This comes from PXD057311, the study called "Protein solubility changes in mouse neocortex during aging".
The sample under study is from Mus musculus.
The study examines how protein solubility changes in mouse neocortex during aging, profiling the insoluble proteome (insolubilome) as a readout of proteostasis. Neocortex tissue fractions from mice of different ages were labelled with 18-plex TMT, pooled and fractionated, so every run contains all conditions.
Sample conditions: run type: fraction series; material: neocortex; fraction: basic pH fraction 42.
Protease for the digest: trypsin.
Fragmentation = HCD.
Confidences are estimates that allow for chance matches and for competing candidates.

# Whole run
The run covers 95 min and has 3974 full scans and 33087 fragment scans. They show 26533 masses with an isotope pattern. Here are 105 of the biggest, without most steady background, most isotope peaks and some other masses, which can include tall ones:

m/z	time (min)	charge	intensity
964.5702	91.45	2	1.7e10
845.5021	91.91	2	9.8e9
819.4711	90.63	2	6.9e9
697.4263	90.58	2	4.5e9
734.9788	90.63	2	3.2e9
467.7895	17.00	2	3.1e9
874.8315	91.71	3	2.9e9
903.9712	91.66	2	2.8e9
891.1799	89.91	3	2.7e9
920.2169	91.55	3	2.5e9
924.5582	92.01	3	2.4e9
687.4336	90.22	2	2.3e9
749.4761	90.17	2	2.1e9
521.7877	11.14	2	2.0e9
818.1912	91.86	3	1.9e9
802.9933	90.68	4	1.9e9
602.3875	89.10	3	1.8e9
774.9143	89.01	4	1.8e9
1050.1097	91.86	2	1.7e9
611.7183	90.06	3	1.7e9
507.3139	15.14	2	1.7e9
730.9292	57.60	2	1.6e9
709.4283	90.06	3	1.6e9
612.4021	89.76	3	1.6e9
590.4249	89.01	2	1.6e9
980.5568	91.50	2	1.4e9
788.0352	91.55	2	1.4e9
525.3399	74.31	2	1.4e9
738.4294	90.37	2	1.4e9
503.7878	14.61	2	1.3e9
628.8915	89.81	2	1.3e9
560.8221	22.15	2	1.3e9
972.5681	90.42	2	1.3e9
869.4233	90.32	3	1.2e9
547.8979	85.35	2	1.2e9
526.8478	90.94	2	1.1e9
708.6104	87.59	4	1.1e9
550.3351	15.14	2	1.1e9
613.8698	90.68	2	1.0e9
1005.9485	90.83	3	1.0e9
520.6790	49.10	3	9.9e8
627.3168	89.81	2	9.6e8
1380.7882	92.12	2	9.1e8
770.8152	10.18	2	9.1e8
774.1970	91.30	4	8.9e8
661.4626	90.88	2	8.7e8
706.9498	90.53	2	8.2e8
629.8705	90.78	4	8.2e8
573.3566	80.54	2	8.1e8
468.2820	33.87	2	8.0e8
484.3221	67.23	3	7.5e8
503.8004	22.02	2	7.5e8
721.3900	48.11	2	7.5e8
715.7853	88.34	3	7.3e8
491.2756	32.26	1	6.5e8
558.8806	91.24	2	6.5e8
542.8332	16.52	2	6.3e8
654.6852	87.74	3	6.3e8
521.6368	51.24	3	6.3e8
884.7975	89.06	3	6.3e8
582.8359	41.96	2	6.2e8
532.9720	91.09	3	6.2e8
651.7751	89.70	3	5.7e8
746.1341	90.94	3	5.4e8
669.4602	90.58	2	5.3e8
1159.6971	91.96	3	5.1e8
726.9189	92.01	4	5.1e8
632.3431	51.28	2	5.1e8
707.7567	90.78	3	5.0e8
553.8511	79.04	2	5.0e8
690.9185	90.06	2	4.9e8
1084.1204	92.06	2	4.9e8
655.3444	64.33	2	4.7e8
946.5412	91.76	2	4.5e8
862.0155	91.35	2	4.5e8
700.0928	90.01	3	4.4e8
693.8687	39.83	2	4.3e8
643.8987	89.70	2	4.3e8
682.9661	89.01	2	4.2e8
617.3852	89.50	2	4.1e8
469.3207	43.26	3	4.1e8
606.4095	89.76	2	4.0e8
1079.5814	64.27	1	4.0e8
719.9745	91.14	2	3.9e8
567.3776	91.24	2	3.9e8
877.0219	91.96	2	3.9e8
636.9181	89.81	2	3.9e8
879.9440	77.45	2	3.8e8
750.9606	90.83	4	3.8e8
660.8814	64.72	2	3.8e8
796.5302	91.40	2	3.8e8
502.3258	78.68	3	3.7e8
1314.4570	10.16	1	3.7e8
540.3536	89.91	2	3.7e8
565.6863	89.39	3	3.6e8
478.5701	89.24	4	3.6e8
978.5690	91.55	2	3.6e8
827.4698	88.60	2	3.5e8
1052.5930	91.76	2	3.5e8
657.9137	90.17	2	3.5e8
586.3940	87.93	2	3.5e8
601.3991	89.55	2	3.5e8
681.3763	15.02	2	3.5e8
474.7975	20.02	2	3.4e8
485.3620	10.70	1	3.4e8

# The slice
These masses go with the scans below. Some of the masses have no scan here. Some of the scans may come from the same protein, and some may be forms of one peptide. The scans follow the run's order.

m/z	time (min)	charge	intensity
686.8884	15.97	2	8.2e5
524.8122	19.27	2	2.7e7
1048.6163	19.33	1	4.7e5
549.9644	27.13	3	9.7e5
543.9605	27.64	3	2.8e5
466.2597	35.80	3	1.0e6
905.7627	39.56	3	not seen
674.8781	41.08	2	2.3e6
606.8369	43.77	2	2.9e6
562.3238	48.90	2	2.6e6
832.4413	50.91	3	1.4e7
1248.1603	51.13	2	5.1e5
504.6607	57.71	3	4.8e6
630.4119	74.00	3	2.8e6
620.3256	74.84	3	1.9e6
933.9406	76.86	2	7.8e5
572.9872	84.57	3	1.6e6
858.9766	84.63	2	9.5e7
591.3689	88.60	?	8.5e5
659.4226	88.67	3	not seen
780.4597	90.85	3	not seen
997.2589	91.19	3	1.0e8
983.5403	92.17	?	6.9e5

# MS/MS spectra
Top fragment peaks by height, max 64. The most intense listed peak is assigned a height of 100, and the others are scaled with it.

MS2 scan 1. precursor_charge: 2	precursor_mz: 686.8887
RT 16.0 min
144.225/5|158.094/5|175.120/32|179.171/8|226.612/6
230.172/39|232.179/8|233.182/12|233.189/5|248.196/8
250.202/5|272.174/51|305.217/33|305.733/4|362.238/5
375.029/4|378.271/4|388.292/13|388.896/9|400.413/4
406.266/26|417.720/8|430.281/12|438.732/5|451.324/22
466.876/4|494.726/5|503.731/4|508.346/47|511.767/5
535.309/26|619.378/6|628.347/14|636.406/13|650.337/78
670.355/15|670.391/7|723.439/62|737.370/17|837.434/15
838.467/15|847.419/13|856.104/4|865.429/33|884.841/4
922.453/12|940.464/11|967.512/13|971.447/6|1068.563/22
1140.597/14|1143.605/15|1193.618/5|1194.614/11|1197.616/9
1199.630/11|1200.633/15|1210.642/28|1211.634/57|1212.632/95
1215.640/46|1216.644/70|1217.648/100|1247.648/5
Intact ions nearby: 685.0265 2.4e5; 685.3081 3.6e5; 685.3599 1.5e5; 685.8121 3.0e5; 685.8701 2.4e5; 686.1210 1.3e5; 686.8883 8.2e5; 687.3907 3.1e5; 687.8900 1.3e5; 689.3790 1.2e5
Peak annotations: [(451.324, "y1 +K(+304.21)"), (508.346, "y2 +G"), (636.406, "y3 +Q"), (723.439, "y4 +S"), (838.467, "y5 +D"), (967.512, "y6 +E"), (406.266, "b1 +(+304.21)-T"), (535.309, "b2 +E"), (650.337, "b3 +D"), (737.370, "b4 +S"), (865.429, "b5 +Q"), (922.453, "b6 +G"), (619.378, "y3-NH3"), (847.419, "b5-H2O"), (378.271, "a1"), (837.434, "a5"), (305.217, "intact tag")]
ID: (+304.21)-TEDSQGK(+304.21)
Match confidence: high, 99%
Next best: none close
Source protein: Kinase D-interacting substrate of 220 kDa (Kidins220, E9Q9B7)

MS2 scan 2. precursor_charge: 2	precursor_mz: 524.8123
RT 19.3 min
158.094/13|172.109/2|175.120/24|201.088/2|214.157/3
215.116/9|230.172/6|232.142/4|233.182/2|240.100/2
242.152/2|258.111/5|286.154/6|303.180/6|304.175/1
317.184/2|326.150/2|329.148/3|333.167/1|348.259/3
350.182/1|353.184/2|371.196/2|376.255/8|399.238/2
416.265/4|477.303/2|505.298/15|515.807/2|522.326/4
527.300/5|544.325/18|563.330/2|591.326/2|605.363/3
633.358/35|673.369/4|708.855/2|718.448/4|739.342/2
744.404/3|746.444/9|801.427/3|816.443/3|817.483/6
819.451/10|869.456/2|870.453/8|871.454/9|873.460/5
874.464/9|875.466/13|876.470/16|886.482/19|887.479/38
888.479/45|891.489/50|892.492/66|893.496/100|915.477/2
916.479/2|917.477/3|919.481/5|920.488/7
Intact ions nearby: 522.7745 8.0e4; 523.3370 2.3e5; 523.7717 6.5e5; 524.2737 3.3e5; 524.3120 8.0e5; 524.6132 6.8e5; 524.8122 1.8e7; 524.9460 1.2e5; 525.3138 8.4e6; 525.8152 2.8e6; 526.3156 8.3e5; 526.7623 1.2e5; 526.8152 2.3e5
Peak annotations: [(175.120, "y1 +R"), (232.142, "y2 +G"), (303.180, "y3 +A"), (416.265, "y4 +I"), (544.325, "y5 +Q"), (673.369, "y6 +E"), (376.255, "b1 +(+304.21)-A"), (505.298, "b2 +E"), (633.358, "b3 +Q"), (746.444, "b4 +I"), (817.483, "b5 +A"), (158.094, "y1-NH3"), (215.116, "y2-NH3"), (286.154, "y3-NH3"), (399.238, "y4-NH3"), (527.300, "y5-NH3"), (348.259, "a1"), (477.303, "a2"), (605.363, "a3"), (718.448, "a4"), (515.807, "p-H2O²⁺"), (242.152, "int. IAG"), (353.184, "int. EQI-H2O"), (371.196, "int. EQI")]
ID: (+304.21)-AEQIAGR
Match confidence: high, 99%
Next best: none close
Source protein: Phytanoyl-CoA hydroxylase-interacting protein (Phyhip, Q8K0S0)

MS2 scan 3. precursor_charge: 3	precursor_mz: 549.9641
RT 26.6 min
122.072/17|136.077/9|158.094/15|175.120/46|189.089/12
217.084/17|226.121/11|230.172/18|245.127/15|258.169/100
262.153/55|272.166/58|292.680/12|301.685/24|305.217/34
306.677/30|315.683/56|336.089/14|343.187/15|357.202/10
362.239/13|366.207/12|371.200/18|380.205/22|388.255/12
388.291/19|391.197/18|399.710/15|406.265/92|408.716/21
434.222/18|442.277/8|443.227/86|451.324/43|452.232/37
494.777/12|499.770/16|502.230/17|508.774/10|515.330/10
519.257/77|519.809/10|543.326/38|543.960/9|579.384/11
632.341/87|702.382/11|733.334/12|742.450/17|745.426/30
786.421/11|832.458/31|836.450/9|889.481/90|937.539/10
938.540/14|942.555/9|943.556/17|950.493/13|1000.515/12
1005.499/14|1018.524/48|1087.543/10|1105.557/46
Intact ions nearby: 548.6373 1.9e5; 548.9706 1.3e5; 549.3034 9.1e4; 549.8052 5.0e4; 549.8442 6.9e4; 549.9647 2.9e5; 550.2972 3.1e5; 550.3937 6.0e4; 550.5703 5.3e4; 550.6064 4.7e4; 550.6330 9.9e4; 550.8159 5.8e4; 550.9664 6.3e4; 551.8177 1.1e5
Peak annotations: [(175.120, "y1 +R"), (262.153, "y2 +S"), (391.197, "y3 +E"), (519.257, "y4 +Q"), (632.341, "y5 +L"), (745.426, "y6 +L"), (832.458, "y7 +S"), (889.481, "y8 +G"), (1018.524, "y9 +E"), (1105.557, "y10 +S"), (406.265, "b1 +(+304.21)-T"), (543.326, "b2 +H"), (272.166, "b2²⁺"), (315.683, "b3²⁺ +S"), (380.205, "b4²⁺ +E"), (408.716, "b5²⁺ +G"), (452.232, "b6²⁺ +S"), (508.774, "b7²⁺ +L"), (158.094, "y1-NH3"), (245.127, "y2-NH3"), (502.230, "y4-NH3"), (1000.515, "y9-H2O"), (1087.543, "y10-H2O"), (306.677, "b3-H2O²⁺"), (371.200, "b4-H2O²⁺"), (399.710, "b5-H2O²⁺"), (443.227, "b6-H2O²⁺"), (499.770, "b7-H2O²⁺"), (515.330, "a2"), (543.960, "p-H2O³⁺"), (189.089, "int. SE-CO"), (217.084, "int. SE"), (305.217, "intact tag")]
ID: (+304.21)-THSEGSLLQESR
Match confidence: high, 99%
Next best: none close
Source protein: Regulator of G-protein signaling 3 (Rgs3, Q9DC04)

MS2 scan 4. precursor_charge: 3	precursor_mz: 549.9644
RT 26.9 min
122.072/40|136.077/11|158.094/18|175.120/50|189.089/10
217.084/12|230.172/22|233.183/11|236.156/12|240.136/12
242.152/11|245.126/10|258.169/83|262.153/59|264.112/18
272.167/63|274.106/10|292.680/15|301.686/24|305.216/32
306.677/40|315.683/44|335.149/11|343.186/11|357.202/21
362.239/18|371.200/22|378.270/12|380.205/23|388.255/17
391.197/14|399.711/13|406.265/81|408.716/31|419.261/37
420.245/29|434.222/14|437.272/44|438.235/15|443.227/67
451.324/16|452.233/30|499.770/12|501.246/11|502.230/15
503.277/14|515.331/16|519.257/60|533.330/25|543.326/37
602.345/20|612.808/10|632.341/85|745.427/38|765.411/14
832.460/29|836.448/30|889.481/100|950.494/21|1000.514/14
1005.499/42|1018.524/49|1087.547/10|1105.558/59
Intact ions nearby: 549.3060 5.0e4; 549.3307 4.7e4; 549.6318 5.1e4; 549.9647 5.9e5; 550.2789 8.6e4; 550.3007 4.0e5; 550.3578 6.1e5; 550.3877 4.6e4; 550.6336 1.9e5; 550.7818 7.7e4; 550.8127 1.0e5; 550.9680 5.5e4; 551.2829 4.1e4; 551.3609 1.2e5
Same precursor as scan 3 and at about the same time. Shared peaks include that scan's y3, y4, y5, y6, y7, y8, y9 and y10.
Peak annotations: [(175.120, "y1 +R"), (262.153, "y2 +S"), (391.197, "y3 +E"), (519.257, "y4 +Q"), (632.341, "y5 +L"), (745.427, "y6 +L"), (832.460, "y7 +S"), (889.481, "y8 +G"), (1018.524, "y9 +E"), (1105.558, "y10 +S"), (406.265, "b1 +(+304.21)-T"), (543.326, "b2 +H"), (272.167, "b2²⁺"), (315.683, "b3²⁺ +S"), (380.205, "b4²⁺ +E"), (408.716, "b5²⁺ +G"), (452.233, "b6²⁺ +S"), (158.094, "y1-NH3"), (245.126, "y2-NH3"), (501.246, "y4-H2O"), (502.230, "y4-NH3"), (1000.514, "y9-H2O"), (1087.547, "y10-H2O"), (612.808, "y11-H2O²⁺"), (306.677, "b3-H2O²⁺"), (371.200, "b4-H2O²⁺"), (399.711, "b5-H2O²⁺"), (443.227, "b6-H2O²⁺"), (499.770, "b7-H2O²⁺"), (378.270, "a1"), (515.331, "a2"), (189.089, "int. SE-CO"), (217.084, "int. SE"), (242.152, "int. LQ"), (274.106, "int. SEG"), (305.216, "intact tag")]
ID: (+304.21)-THSEGSLLQESR
Match confidence: high, 99%
Next best: none close
Source protein: Regulator of G-protein signaling 3 (Rgs3, Q9DC04)

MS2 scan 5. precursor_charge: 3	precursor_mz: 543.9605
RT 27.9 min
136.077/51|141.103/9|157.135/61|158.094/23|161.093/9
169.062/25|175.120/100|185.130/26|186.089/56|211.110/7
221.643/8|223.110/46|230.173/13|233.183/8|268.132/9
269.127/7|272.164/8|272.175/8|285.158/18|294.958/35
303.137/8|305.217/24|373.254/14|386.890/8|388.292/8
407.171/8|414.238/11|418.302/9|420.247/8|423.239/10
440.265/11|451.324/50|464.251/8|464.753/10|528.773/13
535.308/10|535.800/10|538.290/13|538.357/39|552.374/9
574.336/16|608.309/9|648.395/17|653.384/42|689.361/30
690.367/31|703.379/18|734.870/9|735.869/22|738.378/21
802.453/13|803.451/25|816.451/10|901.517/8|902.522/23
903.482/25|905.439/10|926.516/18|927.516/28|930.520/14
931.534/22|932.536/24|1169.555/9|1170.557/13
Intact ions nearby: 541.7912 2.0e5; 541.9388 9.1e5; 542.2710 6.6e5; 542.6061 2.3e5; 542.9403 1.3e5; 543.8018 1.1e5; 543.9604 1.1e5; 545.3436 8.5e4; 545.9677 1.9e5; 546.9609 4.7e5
Peak annotations: [(175.120, "y1 +R"), (574.336, "y5"), (703.379, "y6 +E"), (905.439, "y8 +SD"), (1169.555, "y10 +TY"), (464.251, "b5²⁺"), (528.773, "b6²⁺ +E"), (158.094, "y1-NH3"), (538.290, "p-NH3³⁺"), (136.077, "imm. Y"), (305.217, "intact tag")]
ID: (+304.21)-RTYSDEASQLR
Match confidence: high, 98%
Next best: none close
Source protein: Rab11 family-interacting protein 5 (Rab11fip5, Q8R361)

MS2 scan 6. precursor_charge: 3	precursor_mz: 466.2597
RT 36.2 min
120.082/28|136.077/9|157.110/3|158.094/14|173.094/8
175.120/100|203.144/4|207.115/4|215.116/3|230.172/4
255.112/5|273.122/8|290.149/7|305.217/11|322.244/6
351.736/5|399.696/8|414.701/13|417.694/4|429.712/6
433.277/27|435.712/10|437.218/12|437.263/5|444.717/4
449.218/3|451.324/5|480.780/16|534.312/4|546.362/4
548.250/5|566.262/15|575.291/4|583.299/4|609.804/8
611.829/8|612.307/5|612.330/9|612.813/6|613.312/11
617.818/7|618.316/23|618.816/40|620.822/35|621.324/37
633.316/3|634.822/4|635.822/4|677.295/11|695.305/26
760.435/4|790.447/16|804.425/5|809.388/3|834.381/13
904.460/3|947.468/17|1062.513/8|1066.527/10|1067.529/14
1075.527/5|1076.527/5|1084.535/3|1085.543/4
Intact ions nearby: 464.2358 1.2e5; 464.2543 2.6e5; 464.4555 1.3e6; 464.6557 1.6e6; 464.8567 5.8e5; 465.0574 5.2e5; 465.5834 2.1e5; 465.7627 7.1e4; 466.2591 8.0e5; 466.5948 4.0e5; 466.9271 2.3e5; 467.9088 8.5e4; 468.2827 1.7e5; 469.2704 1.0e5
Peak annotations: [(175.120, "y1 +R"), (290.149, "y2 +D"), (437.218, "y3 +F"), (566.262, "y4 +E"), (695.305, "y5 +E"), (433.277, "b1 +(+304.21)-Q"), (546.362, "b2 +L"), (351.736, "b3²⁺ +R"), (480.780, "b5²⁺ +EE"), (611.829, "b7²⁺ +FD"), (157.110, "y1-H2O"), (158.094, "y1-NH3"), (273.122, "y2-NH3"), (548.250, "y4-H2O"), (677.295, "y5-H2O"), (834.381, "y6-NH3"), (417.694, "y6-NH3²⁺"), (947.468, "y7-NH3"), (120.082, "imm. F"), (305.217, "intact tag"), (612.330, "b7²⁺ M+1")]
ID: (+304.21)-QLREEFDR
Match confidence: high, 99%
Next best: none close
Source protein: Rho GTPase-activating protein 6 (Arhgap6, O54834)

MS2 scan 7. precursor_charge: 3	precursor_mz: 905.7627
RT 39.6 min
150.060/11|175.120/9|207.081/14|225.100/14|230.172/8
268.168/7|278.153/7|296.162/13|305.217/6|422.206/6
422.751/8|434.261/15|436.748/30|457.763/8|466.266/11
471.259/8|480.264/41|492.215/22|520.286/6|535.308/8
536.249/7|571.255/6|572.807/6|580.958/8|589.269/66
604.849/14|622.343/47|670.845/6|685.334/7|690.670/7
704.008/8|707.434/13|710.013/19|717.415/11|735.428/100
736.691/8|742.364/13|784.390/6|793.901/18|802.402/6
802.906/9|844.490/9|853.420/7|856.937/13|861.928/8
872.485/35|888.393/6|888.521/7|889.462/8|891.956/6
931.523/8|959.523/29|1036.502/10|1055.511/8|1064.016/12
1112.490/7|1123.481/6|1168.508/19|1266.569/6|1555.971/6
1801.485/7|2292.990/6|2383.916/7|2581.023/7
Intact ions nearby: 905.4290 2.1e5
Peak annotations: [(150.060, "y1 +M"), (207.081, "y2 +G"), (492.215, "y5 +PTS"), (589.269, "y6 +P"), (888.393, "y10"), (1112.490, "y12 +HS"), (434.261, "b1 +(+304.21)-E"), (535.308, "b2 +T"), (622.343, "b3 +S"), (735.428, "b4 +L"), (872.485, "b5 +H"), (436.748, "b5²⁺"), (959.523, "b6 +S"), (480.264, "b6²⁺"), (802.402, "b13²⁺"), (1064.016, "b19²⁺"), (571.255, "y6-H2O"), (717.415, "b4-H2O"), (471.259, "b6-H2O²⁺"), (670.845, "b10-H2O²⁺"), (861.928, "b14-H2O²⁺"), (1055.511, "b19-NH3²⁺"), (707.434, "a4"), (844.490, "a5"), (931.523, "a6"), (225.100, "int. HS"), (278.153, "int. PPT-H2O"), (296.162, "int. PPT"), (305.217, "intact tag"), (802.906, "b13²⁺ M+1")]
ID: (+304.21)-ETSLHSPSNTSASHSQGGGPPTSGM
Match confidence: high, 99%
Next best: none close
Source protein: Synaptophysin-like protein 1 (Sypl1, O09117)

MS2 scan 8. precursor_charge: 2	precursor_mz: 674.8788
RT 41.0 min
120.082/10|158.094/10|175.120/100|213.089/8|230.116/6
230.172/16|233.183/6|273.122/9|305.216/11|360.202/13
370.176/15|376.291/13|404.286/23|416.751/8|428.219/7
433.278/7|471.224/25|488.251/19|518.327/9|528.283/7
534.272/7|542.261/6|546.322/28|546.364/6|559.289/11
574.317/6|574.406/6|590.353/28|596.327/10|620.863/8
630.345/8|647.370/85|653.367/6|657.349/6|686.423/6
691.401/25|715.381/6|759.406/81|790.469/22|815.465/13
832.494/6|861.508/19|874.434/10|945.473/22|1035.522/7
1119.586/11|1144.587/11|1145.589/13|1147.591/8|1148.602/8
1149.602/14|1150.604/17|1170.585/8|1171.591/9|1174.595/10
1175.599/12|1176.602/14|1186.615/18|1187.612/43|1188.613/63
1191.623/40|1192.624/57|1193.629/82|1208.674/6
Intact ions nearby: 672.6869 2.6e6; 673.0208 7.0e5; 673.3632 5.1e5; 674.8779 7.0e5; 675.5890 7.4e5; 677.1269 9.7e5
Peak annotations: [(175.120, "y1 +R"), (488.251, "y4 +PTD"), (559.289, "y5 +A"), (759.406, "y7 +TV"), (874.434, "y8 +D"), (945.473, "y9 +A"), (404.286, "b1 +(+304.21)-V"), (590.353, "b3 +AD"), (691.401, "b4 +T"), (790.469, "b5 +V"), (861.508, "b6 +A"), (158.094, "y1-NH3"), (273.122, "y2-NH3"), (471.224, "y4-NH3"), (542.261, "y5-NH3"), (376.291, "a1"), (305.216, "intact tag")]
ID: (+304.21)-VADTVAPTDR
Match confidence: high, 99%
Next best: none close
Source protein: Leucine-rich repeat and fibronectin type-III domain-containing protein 3 (Lrfn3, Q8BLY3)

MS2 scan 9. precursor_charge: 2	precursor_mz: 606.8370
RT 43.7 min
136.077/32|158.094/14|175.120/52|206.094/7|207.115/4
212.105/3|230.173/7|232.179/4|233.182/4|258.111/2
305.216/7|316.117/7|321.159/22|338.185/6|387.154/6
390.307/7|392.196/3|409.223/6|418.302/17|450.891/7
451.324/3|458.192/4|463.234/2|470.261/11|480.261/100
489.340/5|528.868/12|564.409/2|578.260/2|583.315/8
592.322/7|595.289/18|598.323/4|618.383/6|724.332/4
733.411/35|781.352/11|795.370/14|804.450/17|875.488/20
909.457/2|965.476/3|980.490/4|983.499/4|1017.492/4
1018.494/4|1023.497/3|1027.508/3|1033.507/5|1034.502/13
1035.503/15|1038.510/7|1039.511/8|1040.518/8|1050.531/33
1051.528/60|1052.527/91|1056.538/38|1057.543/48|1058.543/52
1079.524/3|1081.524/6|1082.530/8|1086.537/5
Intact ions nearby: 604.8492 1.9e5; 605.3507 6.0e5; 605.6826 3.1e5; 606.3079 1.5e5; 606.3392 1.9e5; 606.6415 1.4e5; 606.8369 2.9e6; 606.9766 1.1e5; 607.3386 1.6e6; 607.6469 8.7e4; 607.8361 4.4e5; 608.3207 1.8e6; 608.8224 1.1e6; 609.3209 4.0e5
Peak annotations: [(175.120, "y1 +R"), (338.185, "y2 +Y"), (409.223, "y3 +A"), (480.261, "y4 +A"), (595.289, "y5 +D"), (724.332, "y6 +E"), (795.370, "y7 +A"), (418.302, "b1 +(+304.21)-I"), (489.340, "b2 +A"), (618.383, "b3 +E"), (733.411, "b4 +D"), (804.450, "b5 +A"), (875.488, "b6 +A"), (158.094, "y1-NH3"), (321.159, "y2-NH3"), (392.196, "y3-NH3"), (463.234, "y4-NH3"), (578.260, "y5-NH3"), (390.307, "a1"), (598.323, "p-NH3²⁺"), (258.111, "int. DAA"), (316.117, "int. AED"), (387.154, "int. AEDA"), (136.077, "imm. Y"), (305.216, "intact tag")]
ID: (+304.21)-IAEDAAYR
Match confidence: high, 99%
Next best: none close
Source protein: Myelin transcription factor 1-like protein (Myt1l, P97500)

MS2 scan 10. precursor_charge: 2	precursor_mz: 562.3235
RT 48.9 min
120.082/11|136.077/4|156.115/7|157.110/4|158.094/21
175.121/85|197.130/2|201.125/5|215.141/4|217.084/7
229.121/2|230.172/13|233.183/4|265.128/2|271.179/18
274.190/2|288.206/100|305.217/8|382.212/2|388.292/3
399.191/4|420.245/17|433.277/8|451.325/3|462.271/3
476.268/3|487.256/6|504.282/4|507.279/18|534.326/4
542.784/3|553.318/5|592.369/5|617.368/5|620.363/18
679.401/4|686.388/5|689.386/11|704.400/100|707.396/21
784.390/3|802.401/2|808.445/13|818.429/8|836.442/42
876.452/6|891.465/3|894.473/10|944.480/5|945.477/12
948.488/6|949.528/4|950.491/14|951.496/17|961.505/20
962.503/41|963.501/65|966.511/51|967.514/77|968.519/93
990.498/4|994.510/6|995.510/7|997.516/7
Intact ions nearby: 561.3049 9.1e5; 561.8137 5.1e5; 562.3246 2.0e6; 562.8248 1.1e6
Peak annotations: [(175.121, "y1 +R"), (288.206, "y2 +L"), (504.282, "y4 +SE"), (617.368, "y5 +L"), (704.400, "y6 +S"), (420.245, "b1 +(+304.21)-D"), (507.279, "b2 +S"), (620.363, "b3 +L"), (707.396, "b4 +S"), (836.442, "b5 +E"), (949.528, "b6 +L"), (157.110, "y1-H2O"), (158.094, "y1-NH3"), (271.179, "y2-NH3"), (487.256, "y4-NH3"), (686.388, "y6-H2O"), (689.386, "b4-H2O"), (818.429, "b5-H2O"), (592.369, "a3"), (679.401, "a4"), (808.445, "a5"), (553.318, "p-H2O²⁺"), (201.125, "int. SL"), (217.084, "int. SE"), (305.217, "intact tag")]
ID: (+304.21)-DSLSELR
Match confidence: high, 99%
Next best: none close
Source protein: UV radiation resistance-associated protein (Uvrag, Q8K245)

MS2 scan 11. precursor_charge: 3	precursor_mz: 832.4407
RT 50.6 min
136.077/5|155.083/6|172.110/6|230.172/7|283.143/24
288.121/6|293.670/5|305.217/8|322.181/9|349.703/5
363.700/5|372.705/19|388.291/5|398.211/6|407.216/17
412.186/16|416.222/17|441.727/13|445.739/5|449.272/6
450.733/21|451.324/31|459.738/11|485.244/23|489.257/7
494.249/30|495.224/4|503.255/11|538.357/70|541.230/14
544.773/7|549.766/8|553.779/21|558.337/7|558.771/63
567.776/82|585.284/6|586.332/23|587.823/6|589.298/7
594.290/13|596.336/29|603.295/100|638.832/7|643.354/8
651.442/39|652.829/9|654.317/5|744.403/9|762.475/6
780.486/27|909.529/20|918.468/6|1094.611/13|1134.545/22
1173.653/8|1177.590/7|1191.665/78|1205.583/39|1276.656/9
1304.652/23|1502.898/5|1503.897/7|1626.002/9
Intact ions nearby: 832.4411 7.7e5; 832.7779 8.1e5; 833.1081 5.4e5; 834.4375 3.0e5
Peak annotations: [(451.324, "y1 +K(+304.21)"), (538.357, "y2 +S"), (651.442, "y3 +L"), (780.486, "y4 +E"), (909.529, "y5 +E"), (1094.611, "y7 +GQ"), (1191.665, "y8 +P"), (596.336, "y8²⁺"), (449.272, "b2 +(+304.21)-GS"), (586.332, "b3 +H"), (293.670, "b3²⁺"), (643.354, "b4 +G"), (322.181, "b4²⁺"), (744.403, "b5 +T"), (372.705, "b5²⁺"), (416.222, "b6²⁺ +S"), (918.468, "b7 +S"), (459.738, "b7²⁺"), (503.255, "b8²⁺ +S"), (1134.545, "b9 +E"), (567.776, "b9²⁺"), (1205.583, "b10 +A"), (603.295, "b10²⁺"), (1304.652, "b11 +V"), (652.829, "b11²⁺"), (762.475, "y4-H2O"), (1173.653, "y8-H2O"), (587.823, "y8-NH3²⁺"), (363.700, "b5-H2O²⁺"), (407.216, "b6-H2O²⁺"), (450.733, "b7-H2O²⁺"), (494.249, "b8-H2O²⁺"), (558.771, "b9-H2O²⁺"), (594.290, "b10-H2O²⁺"), (558.337, "a3"), (1177.590, "a10"), (1276.656, "a11"), (155.083, "int. PG"), (283.143, "int. PGQ"), (288.121, "int. SEA"), (412.186, "int. PGQE"), (541.230, "int. PGQEE"), (654.317, "int. PGQEEL"), (305.217, "intact tag")]
ID: (+304.21)-GSHGTSSSEAVPGQEELSK(+304.21)
Match confidence: high, 99%
Next best: none close
Source protein: Rab11 family-interacting protein 5 (Rab11fip5, Q8R361)

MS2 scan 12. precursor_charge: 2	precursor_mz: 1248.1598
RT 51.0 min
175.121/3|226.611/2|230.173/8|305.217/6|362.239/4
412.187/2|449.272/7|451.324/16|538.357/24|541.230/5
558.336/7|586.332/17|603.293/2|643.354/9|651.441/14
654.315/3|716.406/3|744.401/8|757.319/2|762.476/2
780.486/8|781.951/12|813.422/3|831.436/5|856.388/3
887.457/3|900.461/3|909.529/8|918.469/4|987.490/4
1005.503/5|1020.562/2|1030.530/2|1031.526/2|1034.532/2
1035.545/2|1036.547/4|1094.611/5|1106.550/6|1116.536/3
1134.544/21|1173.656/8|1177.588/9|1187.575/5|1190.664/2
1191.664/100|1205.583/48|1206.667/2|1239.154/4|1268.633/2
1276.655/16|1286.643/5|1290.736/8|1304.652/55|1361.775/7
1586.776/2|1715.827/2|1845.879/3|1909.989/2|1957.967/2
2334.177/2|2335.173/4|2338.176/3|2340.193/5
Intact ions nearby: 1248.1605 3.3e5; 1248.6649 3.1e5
The same neutral mass as scan 11, in a different charge state and at about the same time. Shared peaks include scan 11's b11, y1, y2, y3, y4, y5, y7 and y8.
Peak annotations: [(451.324, "y1 +K(+304.21)"), (538.357, "y2 +S"), (651.441, "y3 +L"), (780.486, "y4 +E"), (909.529, "y5 +E"), (1094.611, "y7 +GQ"), (1191.664, "y8 +P"), (1290.736, "y9 +V"), (1361.775, "y10 +A"), (1909.989, "y16"), (362.239, "b1 +(+304.21)-G"), (449.272, "b2 +S"), (586.332, "b3 +H"), (643.354, "b4 +G"), (744.401, "b5 +T"), (831.436, "b6 +S"), (918.469, "b7 +S"), (1005.503, "b8 +S"), (1134.544, "b9 +E"), (1205.583, "b10 +A"), (603.293, "b10²⁺"), (1304.652, "b11 +V"), (1586.776, "b14 +PGQ"), (1715.827, "b15 +E"), (1957.967, "b17 +EL"), (762.476, "y4-H2O"), (1020.562, "y6-NH3"), (1173.656, "y8-H2O"), (813.422, "b6-H2O"), (900.461, "b7-H2O"), (987.490, "b8-H2O"), (1116.536, "b9-H2O"), (1187.575, "b10-H2O"), (1286.643, "b11-H2O"), (558.336, "a3"), (716.406, "a5"), (1106.550, "a9"), (1177.588, "a10"), (1276.655, "a11"), (1239.154, "p-H2O²⁺"), (412.187, "int. PGQE"), (541.230, "int. PGQEE"), (654.315, "int. PGQEEL"), (305.217, "intact tag")]
ID: (+304.21)-GSHGTSSSEAVPGQEELSK(+304.21)
Match confidence: high, 99%
Next best: none close
Source protein: Rab11 family-interacting protein 5 (Rab11fip5, Q8R361)

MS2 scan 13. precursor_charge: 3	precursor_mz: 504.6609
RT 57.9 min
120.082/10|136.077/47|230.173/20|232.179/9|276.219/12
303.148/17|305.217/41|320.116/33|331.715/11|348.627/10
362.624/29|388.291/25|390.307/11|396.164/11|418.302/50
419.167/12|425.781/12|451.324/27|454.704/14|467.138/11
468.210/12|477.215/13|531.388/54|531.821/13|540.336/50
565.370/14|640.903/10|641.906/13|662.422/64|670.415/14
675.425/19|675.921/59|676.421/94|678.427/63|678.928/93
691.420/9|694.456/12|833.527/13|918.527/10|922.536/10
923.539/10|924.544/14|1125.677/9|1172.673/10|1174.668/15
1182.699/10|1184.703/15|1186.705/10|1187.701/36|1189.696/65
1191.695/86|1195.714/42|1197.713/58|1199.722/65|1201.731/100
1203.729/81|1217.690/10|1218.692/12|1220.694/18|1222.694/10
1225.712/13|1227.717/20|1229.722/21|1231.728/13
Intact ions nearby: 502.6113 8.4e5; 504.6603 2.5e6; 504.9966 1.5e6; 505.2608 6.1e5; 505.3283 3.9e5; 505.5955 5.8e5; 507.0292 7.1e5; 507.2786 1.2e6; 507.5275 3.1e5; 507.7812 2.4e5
Peak annotations: [(451.324, "y1 +K(+304.21)"), (565.370, "y2 +N"), (662.422, "y3 +P"), (331.715, "y3²⁺"), (418.302, "b1 +(+304.21)-L"), (531.388, "b2 +L"), (694.456, "b3 +Y"), (425.781, "b4²⁺ +R"), (833.527, "b4-NH3"), (390.307, "a1"), (136.077, "imm. Y"), (305.217, "intact tag")]
ID: (+304.21)-LLYRPNK(+304.21)
Match confidence: high, 99%
Next best: none close
Source protein: Kinase D-interacting substrate of 220 kDa (Kidins220, E9Q9B7)

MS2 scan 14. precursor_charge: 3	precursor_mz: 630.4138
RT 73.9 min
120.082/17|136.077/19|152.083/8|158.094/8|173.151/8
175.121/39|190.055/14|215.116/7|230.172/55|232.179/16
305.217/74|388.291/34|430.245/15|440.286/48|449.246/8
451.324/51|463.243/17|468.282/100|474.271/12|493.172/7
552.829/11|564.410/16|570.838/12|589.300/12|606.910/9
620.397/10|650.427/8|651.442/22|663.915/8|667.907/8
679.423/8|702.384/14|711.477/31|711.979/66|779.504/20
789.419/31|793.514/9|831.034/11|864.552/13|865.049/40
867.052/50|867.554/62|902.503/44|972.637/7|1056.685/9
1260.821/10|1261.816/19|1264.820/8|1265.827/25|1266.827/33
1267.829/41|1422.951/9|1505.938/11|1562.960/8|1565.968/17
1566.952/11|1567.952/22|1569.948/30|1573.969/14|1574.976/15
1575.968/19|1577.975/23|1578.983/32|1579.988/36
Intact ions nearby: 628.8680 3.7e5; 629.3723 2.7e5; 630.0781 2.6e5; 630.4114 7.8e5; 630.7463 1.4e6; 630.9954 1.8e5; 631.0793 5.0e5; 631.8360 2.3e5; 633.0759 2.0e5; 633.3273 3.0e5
Peak annotations: [(451.324, "y1 +K(+304.21)"), (564.410, "y2 +L"), (651.442, "y3 +S"), (779.504, "y4 +Q"), (711.477, "y7²⁺ +PIK(+304.21)"), (468.282, "b1 +(+304.21)-Y"), (440.286, "a1"), (650.427, "a3"), (136.077, "imm. Y"), (305.217, "intact tag")]
ID: (+304.21)-YPIK(+304.21)QSLK(+304.21)
Match confidence: high, 99%
Next best: none close
Source protein: V-type proton ATPase subunit C 1 (Atp6v1c1, Q9Z1G3)

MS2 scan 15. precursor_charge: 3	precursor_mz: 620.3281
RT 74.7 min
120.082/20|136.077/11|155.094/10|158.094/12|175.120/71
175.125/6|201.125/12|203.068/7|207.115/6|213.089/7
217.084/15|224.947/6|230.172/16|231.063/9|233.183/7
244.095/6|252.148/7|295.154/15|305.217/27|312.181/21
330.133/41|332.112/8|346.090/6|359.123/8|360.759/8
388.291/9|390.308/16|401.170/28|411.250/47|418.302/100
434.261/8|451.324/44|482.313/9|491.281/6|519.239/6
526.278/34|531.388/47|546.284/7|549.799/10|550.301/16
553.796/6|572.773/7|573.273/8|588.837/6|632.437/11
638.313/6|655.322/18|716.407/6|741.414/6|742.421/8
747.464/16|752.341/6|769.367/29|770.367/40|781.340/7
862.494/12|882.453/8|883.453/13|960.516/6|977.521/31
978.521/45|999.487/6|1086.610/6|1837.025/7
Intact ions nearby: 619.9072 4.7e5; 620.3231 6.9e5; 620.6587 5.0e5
Peak annotations: [(175.120, "y1 +R"), (312.181, "y2 +H"), (411.250, "y3 +V"), (526.278, "y4 +D"), (655.322, "y5 +E"), (769.367, "y6 +N"), (882.453, "y7 +L"), (418.302, "b1 +(+304.21)-L"), (531.388, "b2 +L"), (632.437, "b3 +T"), (747.464, "b4 +D"), (862.494, "b5 +D"), (977.521, "b6 +D"), (158.094, "y1-NH3"), (295.154, "y2-NH3"), (752.341, "y6-NH3"), (390.308, "a1"), (203.068, "int. DD-CO"), (217.084, "int. TD"), (231.063, "int. DD"), (244.095, "int. NE"), (332.112, "int. TDD"), (346.090, "int. DDD"), (359.123, "int. NED"), (305.217, "intact tag")]
ID: (+304.21)-LLTDDDLNEDVHR
Match confidence: high, 99%
Next best: none close
Source protein: Cytochrome P450 7B1 (Cyp7b1, Q60991)

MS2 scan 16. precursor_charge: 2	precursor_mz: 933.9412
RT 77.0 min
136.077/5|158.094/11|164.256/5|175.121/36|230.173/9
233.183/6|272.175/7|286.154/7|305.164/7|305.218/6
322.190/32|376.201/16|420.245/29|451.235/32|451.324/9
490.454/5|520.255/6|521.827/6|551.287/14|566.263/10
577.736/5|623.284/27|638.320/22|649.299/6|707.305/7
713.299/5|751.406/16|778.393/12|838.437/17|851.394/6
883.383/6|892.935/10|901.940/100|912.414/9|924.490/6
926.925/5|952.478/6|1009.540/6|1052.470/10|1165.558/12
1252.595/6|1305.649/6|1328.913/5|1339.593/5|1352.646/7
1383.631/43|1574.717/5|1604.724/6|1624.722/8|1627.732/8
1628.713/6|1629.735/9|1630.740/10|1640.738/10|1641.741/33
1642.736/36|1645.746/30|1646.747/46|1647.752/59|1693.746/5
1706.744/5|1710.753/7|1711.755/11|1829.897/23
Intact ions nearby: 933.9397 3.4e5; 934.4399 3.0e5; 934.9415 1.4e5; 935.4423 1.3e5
Peak annotations: [(175.121, "y1 +R"), (322.190, "y2 +F"), (451.235, "y3 +E"), (566.263, "y4 +D"), (713.299, "y5 +M(+15.99)"), (420.245, "b1 +(+304.21)-D"), (551.287, "b2 +M"), (638.320, "b3 +S"), (751.406, "b4 +I"), (838.437, "b5 +S"), (952.478, "b6 +N"), (158.094, "y1-NH3"), (305.164, "y2-NH3"), (649.299, "y5-CH4SO"), (851.394, "y7-CH4SO"), (1052.470, "y9-CH4SO"), (1165.558, "y10-CH4SO"), (1252.595, "y11-CH4SO"), (1383.631, "y12-CH4SO"), (1352.646, "b10-CH4SO"), (924.490, "a6"), (901.940, "p-CH4SO²⁺"), (305.218, "intact tag")]
ID: (+304.21)-DMSISNTTM(+15.99)DEFR
Match confidence: high, 99%
Next best: none close
Source protein: Cullin-3 (Cul3, Q9JLV5)

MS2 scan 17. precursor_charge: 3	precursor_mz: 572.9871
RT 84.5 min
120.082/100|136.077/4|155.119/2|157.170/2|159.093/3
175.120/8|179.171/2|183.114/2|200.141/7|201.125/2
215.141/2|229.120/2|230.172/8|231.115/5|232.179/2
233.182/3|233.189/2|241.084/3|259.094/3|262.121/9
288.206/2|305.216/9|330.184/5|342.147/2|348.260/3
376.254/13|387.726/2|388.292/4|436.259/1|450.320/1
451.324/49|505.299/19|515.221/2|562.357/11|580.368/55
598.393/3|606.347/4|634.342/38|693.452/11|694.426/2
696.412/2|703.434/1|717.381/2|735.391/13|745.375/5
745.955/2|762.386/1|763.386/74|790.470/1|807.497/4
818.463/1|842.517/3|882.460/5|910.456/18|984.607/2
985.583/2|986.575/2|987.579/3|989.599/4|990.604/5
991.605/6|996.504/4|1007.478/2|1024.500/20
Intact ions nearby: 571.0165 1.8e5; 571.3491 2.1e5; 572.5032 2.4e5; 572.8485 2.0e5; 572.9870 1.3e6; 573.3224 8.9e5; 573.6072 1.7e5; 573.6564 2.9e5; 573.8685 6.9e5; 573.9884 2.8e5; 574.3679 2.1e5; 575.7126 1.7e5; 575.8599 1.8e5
Peak annotations: [(451.324, "y1 +K(+304.21)"), (580.368, "y2 +E"), (693.452, "y3 +I"), (807.497, "y4 +N"), (376.254, "b1 +(+304.21)-A"), (505.299, "b2 +E"), (634.342, "b3 +E"), (763.386, "b4 +E"), (910.456, "b5 +F"), (1024.500, "b6 +N"), (562.357, "y2-H2O"), (790.470, "y4-NH3"), (745.375, "b4-H2O"), (1007.478, "b6-NH3"), (348.260, "a1"), (606.347, "a3"), (735.391, "a4"), (882.460, "a5"), (996.504, "a6"), (241.084, "int. EE-H2O"), (259.094, "int. EE"), (262.121, "int. FN"), (120.082, "imm. F"), (305.216, "intact tag")]
ID: (+304.21)-AEEEFNIEK(+304.21)
Match confidence: high, 99%
Next best: none close
Source protein: V-type proton ATPase subunit E 1 (Atp6v1e1, P50518) (or a close relative)

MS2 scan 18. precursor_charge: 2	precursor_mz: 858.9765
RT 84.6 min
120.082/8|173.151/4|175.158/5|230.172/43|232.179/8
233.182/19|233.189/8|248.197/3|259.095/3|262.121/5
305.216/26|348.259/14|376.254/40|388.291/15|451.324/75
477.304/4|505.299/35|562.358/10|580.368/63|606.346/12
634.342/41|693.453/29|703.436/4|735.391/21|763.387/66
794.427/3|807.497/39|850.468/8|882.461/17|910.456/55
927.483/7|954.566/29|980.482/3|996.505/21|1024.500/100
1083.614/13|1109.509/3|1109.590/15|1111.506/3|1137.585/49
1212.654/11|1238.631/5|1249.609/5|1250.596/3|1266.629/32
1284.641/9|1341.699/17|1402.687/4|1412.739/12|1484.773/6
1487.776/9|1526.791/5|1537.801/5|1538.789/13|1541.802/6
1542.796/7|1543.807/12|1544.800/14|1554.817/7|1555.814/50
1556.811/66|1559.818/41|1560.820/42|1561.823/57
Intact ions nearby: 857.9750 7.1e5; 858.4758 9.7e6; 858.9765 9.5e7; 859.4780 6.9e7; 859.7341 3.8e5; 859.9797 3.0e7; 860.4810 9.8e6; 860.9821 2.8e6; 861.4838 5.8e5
The same neutral mass as scan 17, at another charge and at about the same time. The peaks in common include scan 17's b3, b4, b5, b6, y1, y2, y3 and y4.
Peak annotations: [(451.324, "y1 +K(+304.21)"), (580.368, "y2 +E"), (693.453, "y3 +I"), (807.497, "y4 +N"), (954.566, "y5 +F"), (1083.614, "y6 +E"), (1212.654, "y7 +E"), (1341.699, "y8 +E"), (376.254, "b1 +(+304.21)-A"), (505.299, "b2 +E"), (634.342, "b3 +E"), (763.387, "b4 +E"), (910.456, "b5 +F"), (1024.500, "b6 +N"), (1137.585, "b7 +I"), (1266.629, "b8 +E"), (562.358, "y2-H2O"), (1249.609, "b8-NH3"), (348.259, "a1"), (477.304, "a2"), (606.346, "a3"), (735.391, "a4"), (882.461, "a5"), (996.505, "a6"), (1109.590, "a7"), (1238.631, "a8"), (850.468, "p-NH3²⁺"), (259.095, "int. EE"), (262.121, "int. FN"), (120.082, "imm. F"), (305.216, "intact tag")]
ID: (+304.21)-AEEEFNIEK(+304.21)
Match confidence: high, 99%
Next best: none close
Source protein: V-type proton ATPase subunit E 1 (Atp6v1e1, P50518) (or a close relative)

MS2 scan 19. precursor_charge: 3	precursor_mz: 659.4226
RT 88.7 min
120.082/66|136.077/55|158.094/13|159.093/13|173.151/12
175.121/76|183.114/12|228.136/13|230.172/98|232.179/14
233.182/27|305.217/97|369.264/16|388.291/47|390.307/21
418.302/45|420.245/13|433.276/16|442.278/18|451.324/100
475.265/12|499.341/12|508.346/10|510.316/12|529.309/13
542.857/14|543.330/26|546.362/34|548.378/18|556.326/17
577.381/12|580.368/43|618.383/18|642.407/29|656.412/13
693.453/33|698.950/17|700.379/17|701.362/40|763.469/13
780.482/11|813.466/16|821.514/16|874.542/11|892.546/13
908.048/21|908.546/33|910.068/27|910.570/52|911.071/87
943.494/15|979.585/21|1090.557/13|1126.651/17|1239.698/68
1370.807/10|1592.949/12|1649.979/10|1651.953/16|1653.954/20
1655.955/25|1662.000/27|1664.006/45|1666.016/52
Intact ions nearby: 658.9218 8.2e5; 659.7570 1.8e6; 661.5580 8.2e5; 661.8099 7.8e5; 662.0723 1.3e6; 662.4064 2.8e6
Peak annotations: [(451.324, "y1 +K(+304.21)"), (580.368, "y2 +E"), (693.453, "y3 +L"), (821.514, "y4 +Q"), (892.546, "y5 +A"), (979.585, "y6 +S"), (1126.651, "y7 +F"), (418.302, "b1 +(+304.21)-L"), (499.341, "b3²⁺ +K(+304.21)F"), (542.857, "b4²⁺ +S"), (642.407, "b6²⁺ +AQ"), (698.950, "b7²⁺ +L"), (763.469, "b8²⁺ +E"), (874.542, "y5-H2O"), (390.307, "a1"), (120.082, "imm. F"), (305.217, "intact tag")]
ID: (+304.21)-LK(+304.21)FSAQLEK(+304.21)
Match confidence: high, 99%
Next best: none close
Source protein: Glycogen phosphorylase, brain form (Pygb, Q8CI94)

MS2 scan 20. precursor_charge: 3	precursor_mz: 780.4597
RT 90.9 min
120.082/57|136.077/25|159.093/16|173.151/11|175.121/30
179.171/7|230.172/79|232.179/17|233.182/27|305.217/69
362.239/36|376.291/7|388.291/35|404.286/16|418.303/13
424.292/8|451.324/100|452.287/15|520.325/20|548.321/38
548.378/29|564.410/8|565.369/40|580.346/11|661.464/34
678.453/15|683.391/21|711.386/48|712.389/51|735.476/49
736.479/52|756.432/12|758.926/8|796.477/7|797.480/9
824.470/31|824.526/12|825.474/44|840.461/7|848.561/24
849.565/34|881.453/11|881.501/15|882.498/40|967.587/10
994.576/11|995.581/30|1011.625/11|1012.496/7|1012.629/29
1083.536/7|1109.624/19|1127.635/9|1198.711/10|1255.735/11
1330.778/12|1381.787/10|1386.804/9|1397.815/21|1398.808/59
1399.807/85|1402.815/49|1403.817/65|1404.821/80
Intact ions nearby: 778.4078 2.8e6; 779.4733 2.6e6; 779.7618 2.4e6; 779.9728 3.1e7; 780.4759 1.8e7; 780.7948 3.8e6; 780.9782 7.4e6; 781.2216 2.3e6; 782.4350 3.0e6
Peak annotations: [(451.324, "y1 +K(+304.21)"), (564.410, "y2 +I"), (661.464, "y3 +P"), (824.526, "y4 +Y"), (452.287, "b1 +(+304.21)-F"), (580.346, "b2 +Q"), (881.453, "b4 +WD"), (1012.496, "b5 +M"), (1083.536, "b6 +A"), (424.292, "a1"), (120.082, "imm. F"), (136.077, "imm. Y"), (159.093, "imm. W"), (305.217, "intact tag")]
ID: (+304.21)-FQWDMAK(+304.21)YPIK(+304.21)
Match confidence: high, 99%
Next best: none close
Source protein: V-type proton ATPase subunit C 1 (Atp6v1c1, Q9Z1G3)

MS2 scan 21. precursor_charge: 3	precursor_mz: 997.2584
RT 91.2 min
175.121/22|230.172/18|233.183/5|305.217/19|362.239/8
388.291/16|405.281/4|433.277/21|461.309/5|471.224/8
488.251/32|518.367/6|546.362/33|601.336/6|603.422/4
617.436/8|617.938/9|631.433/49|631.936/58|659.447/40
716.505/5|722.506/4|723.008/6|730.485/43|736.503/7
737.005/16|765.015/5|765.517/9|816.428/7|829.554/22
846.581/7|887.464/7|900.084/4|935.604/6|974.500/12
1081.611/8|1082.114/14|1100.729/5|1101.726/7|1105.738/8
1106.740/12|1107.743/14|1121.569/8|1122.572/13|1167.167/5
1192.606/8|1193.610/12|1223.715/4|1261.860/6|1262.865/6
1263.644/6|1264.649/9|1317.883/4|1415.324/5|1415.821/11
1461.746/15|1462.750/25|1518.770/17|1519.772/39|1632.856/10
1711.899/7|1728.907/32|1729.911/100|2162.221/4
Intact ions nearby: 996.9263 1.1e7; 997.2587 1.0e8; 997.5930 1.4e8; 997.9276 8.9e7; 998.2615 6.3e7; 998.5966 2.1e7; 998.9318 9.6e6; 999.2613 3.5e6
Peak annotations: [(175.121, "y1 +R"), (488.251, "y4 +PSE"), (601.336, "y5 +I"), (816.428, "y7 +SQ"), (887.464, "y8 +A"), (974.500, "y9 +S"), (1121.569, "y10 +F"), (1192.606, "y11 +A"), (1263.644, "y12 +A"), (1461.746, "y14 +PT"), (1518.770, "y15 +G"), (1728.907, "y17 +PL"), (362.239, "b1 +(+304.21)-G"), (433.277, "b2 +A"), (546.362, "b3 +L"), (659.447, "b4 +L"), (730.485, "b5 +A"), (829.554, "b6 +V"), (1261.860, "b7 +K(+304.21)"), (631.433, "b7²⁺"), (736.503, "b9²⁺ +PL"), (765.015, "b10²⁺ +G"), (471.224, "y4-NH3"), (405.281, "a2"), (518.367, "a3"), (603.422, "int. AVK(+304.21)"), (716.505, "int. LAVK(+304.21)"), (305.217, "intact tag"), (631.936, "b7²⁺ M+1"), (765.517, "b10²⁺ M+1"), (1262.865, "b7 M+1"), (1264.649, "y12 M+1"), (1462.750, "y14 M+1")]
ID: (+304.21)-GALLAVK(+304.21)PLGPTAAFSASQIPSER
Match confidence: high, 99%
Next best: none close
Source protein: Phosphatidylinositol 4-phosphate 5-kinase type-1 gamma (Pip5k1c, O70161)

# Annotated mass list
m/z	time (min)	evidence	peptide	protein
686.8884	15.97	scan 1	(+304.21)-TEDSQGK(+304.21)	Kidins220
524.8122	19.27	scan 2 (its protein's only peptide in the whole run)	(+304.21)-AEQIAGR	Phyhip (rests on one peptide)
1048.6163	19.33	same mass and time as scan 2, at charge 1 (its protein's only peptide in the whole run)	(+304.21)-AEQIAGR	Phyhip (rests on one peptide)
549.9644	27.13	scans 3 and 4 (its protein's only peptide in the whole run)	(+304.21)-THSEGSLLQESR	Rgs3 (rests on one peptide)
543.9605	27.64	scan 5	(+304.21)-RTYSDEASQLR	Rab11fip5
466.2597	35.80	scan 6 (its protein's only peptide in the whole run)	(+304.21)-QLREEFDR	Arhgap6 (rests on one peptide)
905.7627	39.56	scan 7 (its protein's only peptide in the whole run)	(+304.21)-ETSLHSPSNTSASHSQGGGPPTSGM	Sypl1 (rests on one peptide)
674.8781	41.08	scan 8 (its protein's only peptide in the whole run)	(+304.21)-VADTVAPTDR	Lrfn3 (rests on one peptide)
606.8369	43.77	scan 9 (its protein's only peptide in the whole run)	(+304.21)-IAEDAAYR	Myt1l (rests on one peptide)
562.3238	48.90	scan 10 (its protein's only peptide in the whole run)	(+304.21)-DSLSELR	Uvrag (rests on one peptide)
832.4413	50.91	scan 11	(+304.21)-GSHGTSSSEAVPGQEELSK(+304.21)	Rab11fip5
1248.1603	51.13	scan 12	(+304.21)-GSHGTSSSEAVPGQEELSK(+304.21)	Rab11fip5
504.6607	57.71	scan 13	(+304.21)-LLYRPNK(+304.21)	Kidins220
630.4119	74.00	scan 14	(+304.21)-YPIK(+304.21)QSLK(+304.21)	Atp6v1c1
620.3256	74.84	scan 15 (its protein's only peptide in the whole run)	(+304.21)-LLTDDDLNEDVHR	Cyp7b1 (rests on one peptide)
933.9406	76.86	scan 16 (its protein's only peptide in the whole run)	(+304.21)-DMSISNTTM(+15.99)DEFR	Cul3 (rests on one peptide)
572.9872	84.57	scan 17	(+304.21)-AEEEFNIEK(+304.21)	Atp6v1e1 (or a close relative)
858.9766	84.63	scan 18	(+304.21)-AEEEFNIEK(+304.21)	Atp6v1e1 (or a close relative)
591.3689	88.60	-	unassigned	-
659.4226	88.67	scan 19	(+304.21)-LK(+304.21)FSAQLEK(+304.21)	Pygb
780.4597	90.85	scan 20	(+304.21)-FQWDMAK(+304.21)YPIK(+304.21)	Atp6v1c1
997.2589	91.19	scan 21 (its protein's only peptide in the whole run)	(+304.21)-GALLAVK(+304.21)PLGPTAAFSASQIPSER	Pip5k1c (rests on one peptide)
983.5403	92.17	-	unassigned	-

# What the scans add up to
- Scans 1 and 13: 2 peptides of Kinase D-interacting substrate of 220 kDa (Kidins220, E9Q9B7). These scans cover residues 396-402 and 642-648 of its 1793 residues.
- Scans 5, 11 and 12: 2 peptides of Rab11 family-interacting protein 5 (Rab11fip5, Q8R361). These scans cover residues 304-314 and 390-408 of its 645 residues.
- Scans 14 and 20: 2 peptides of V-type proton ATPase subunit C 1 (Atp6v1c1, Q9Z1G3). These scans cover residues 105-119 of its 382 residues.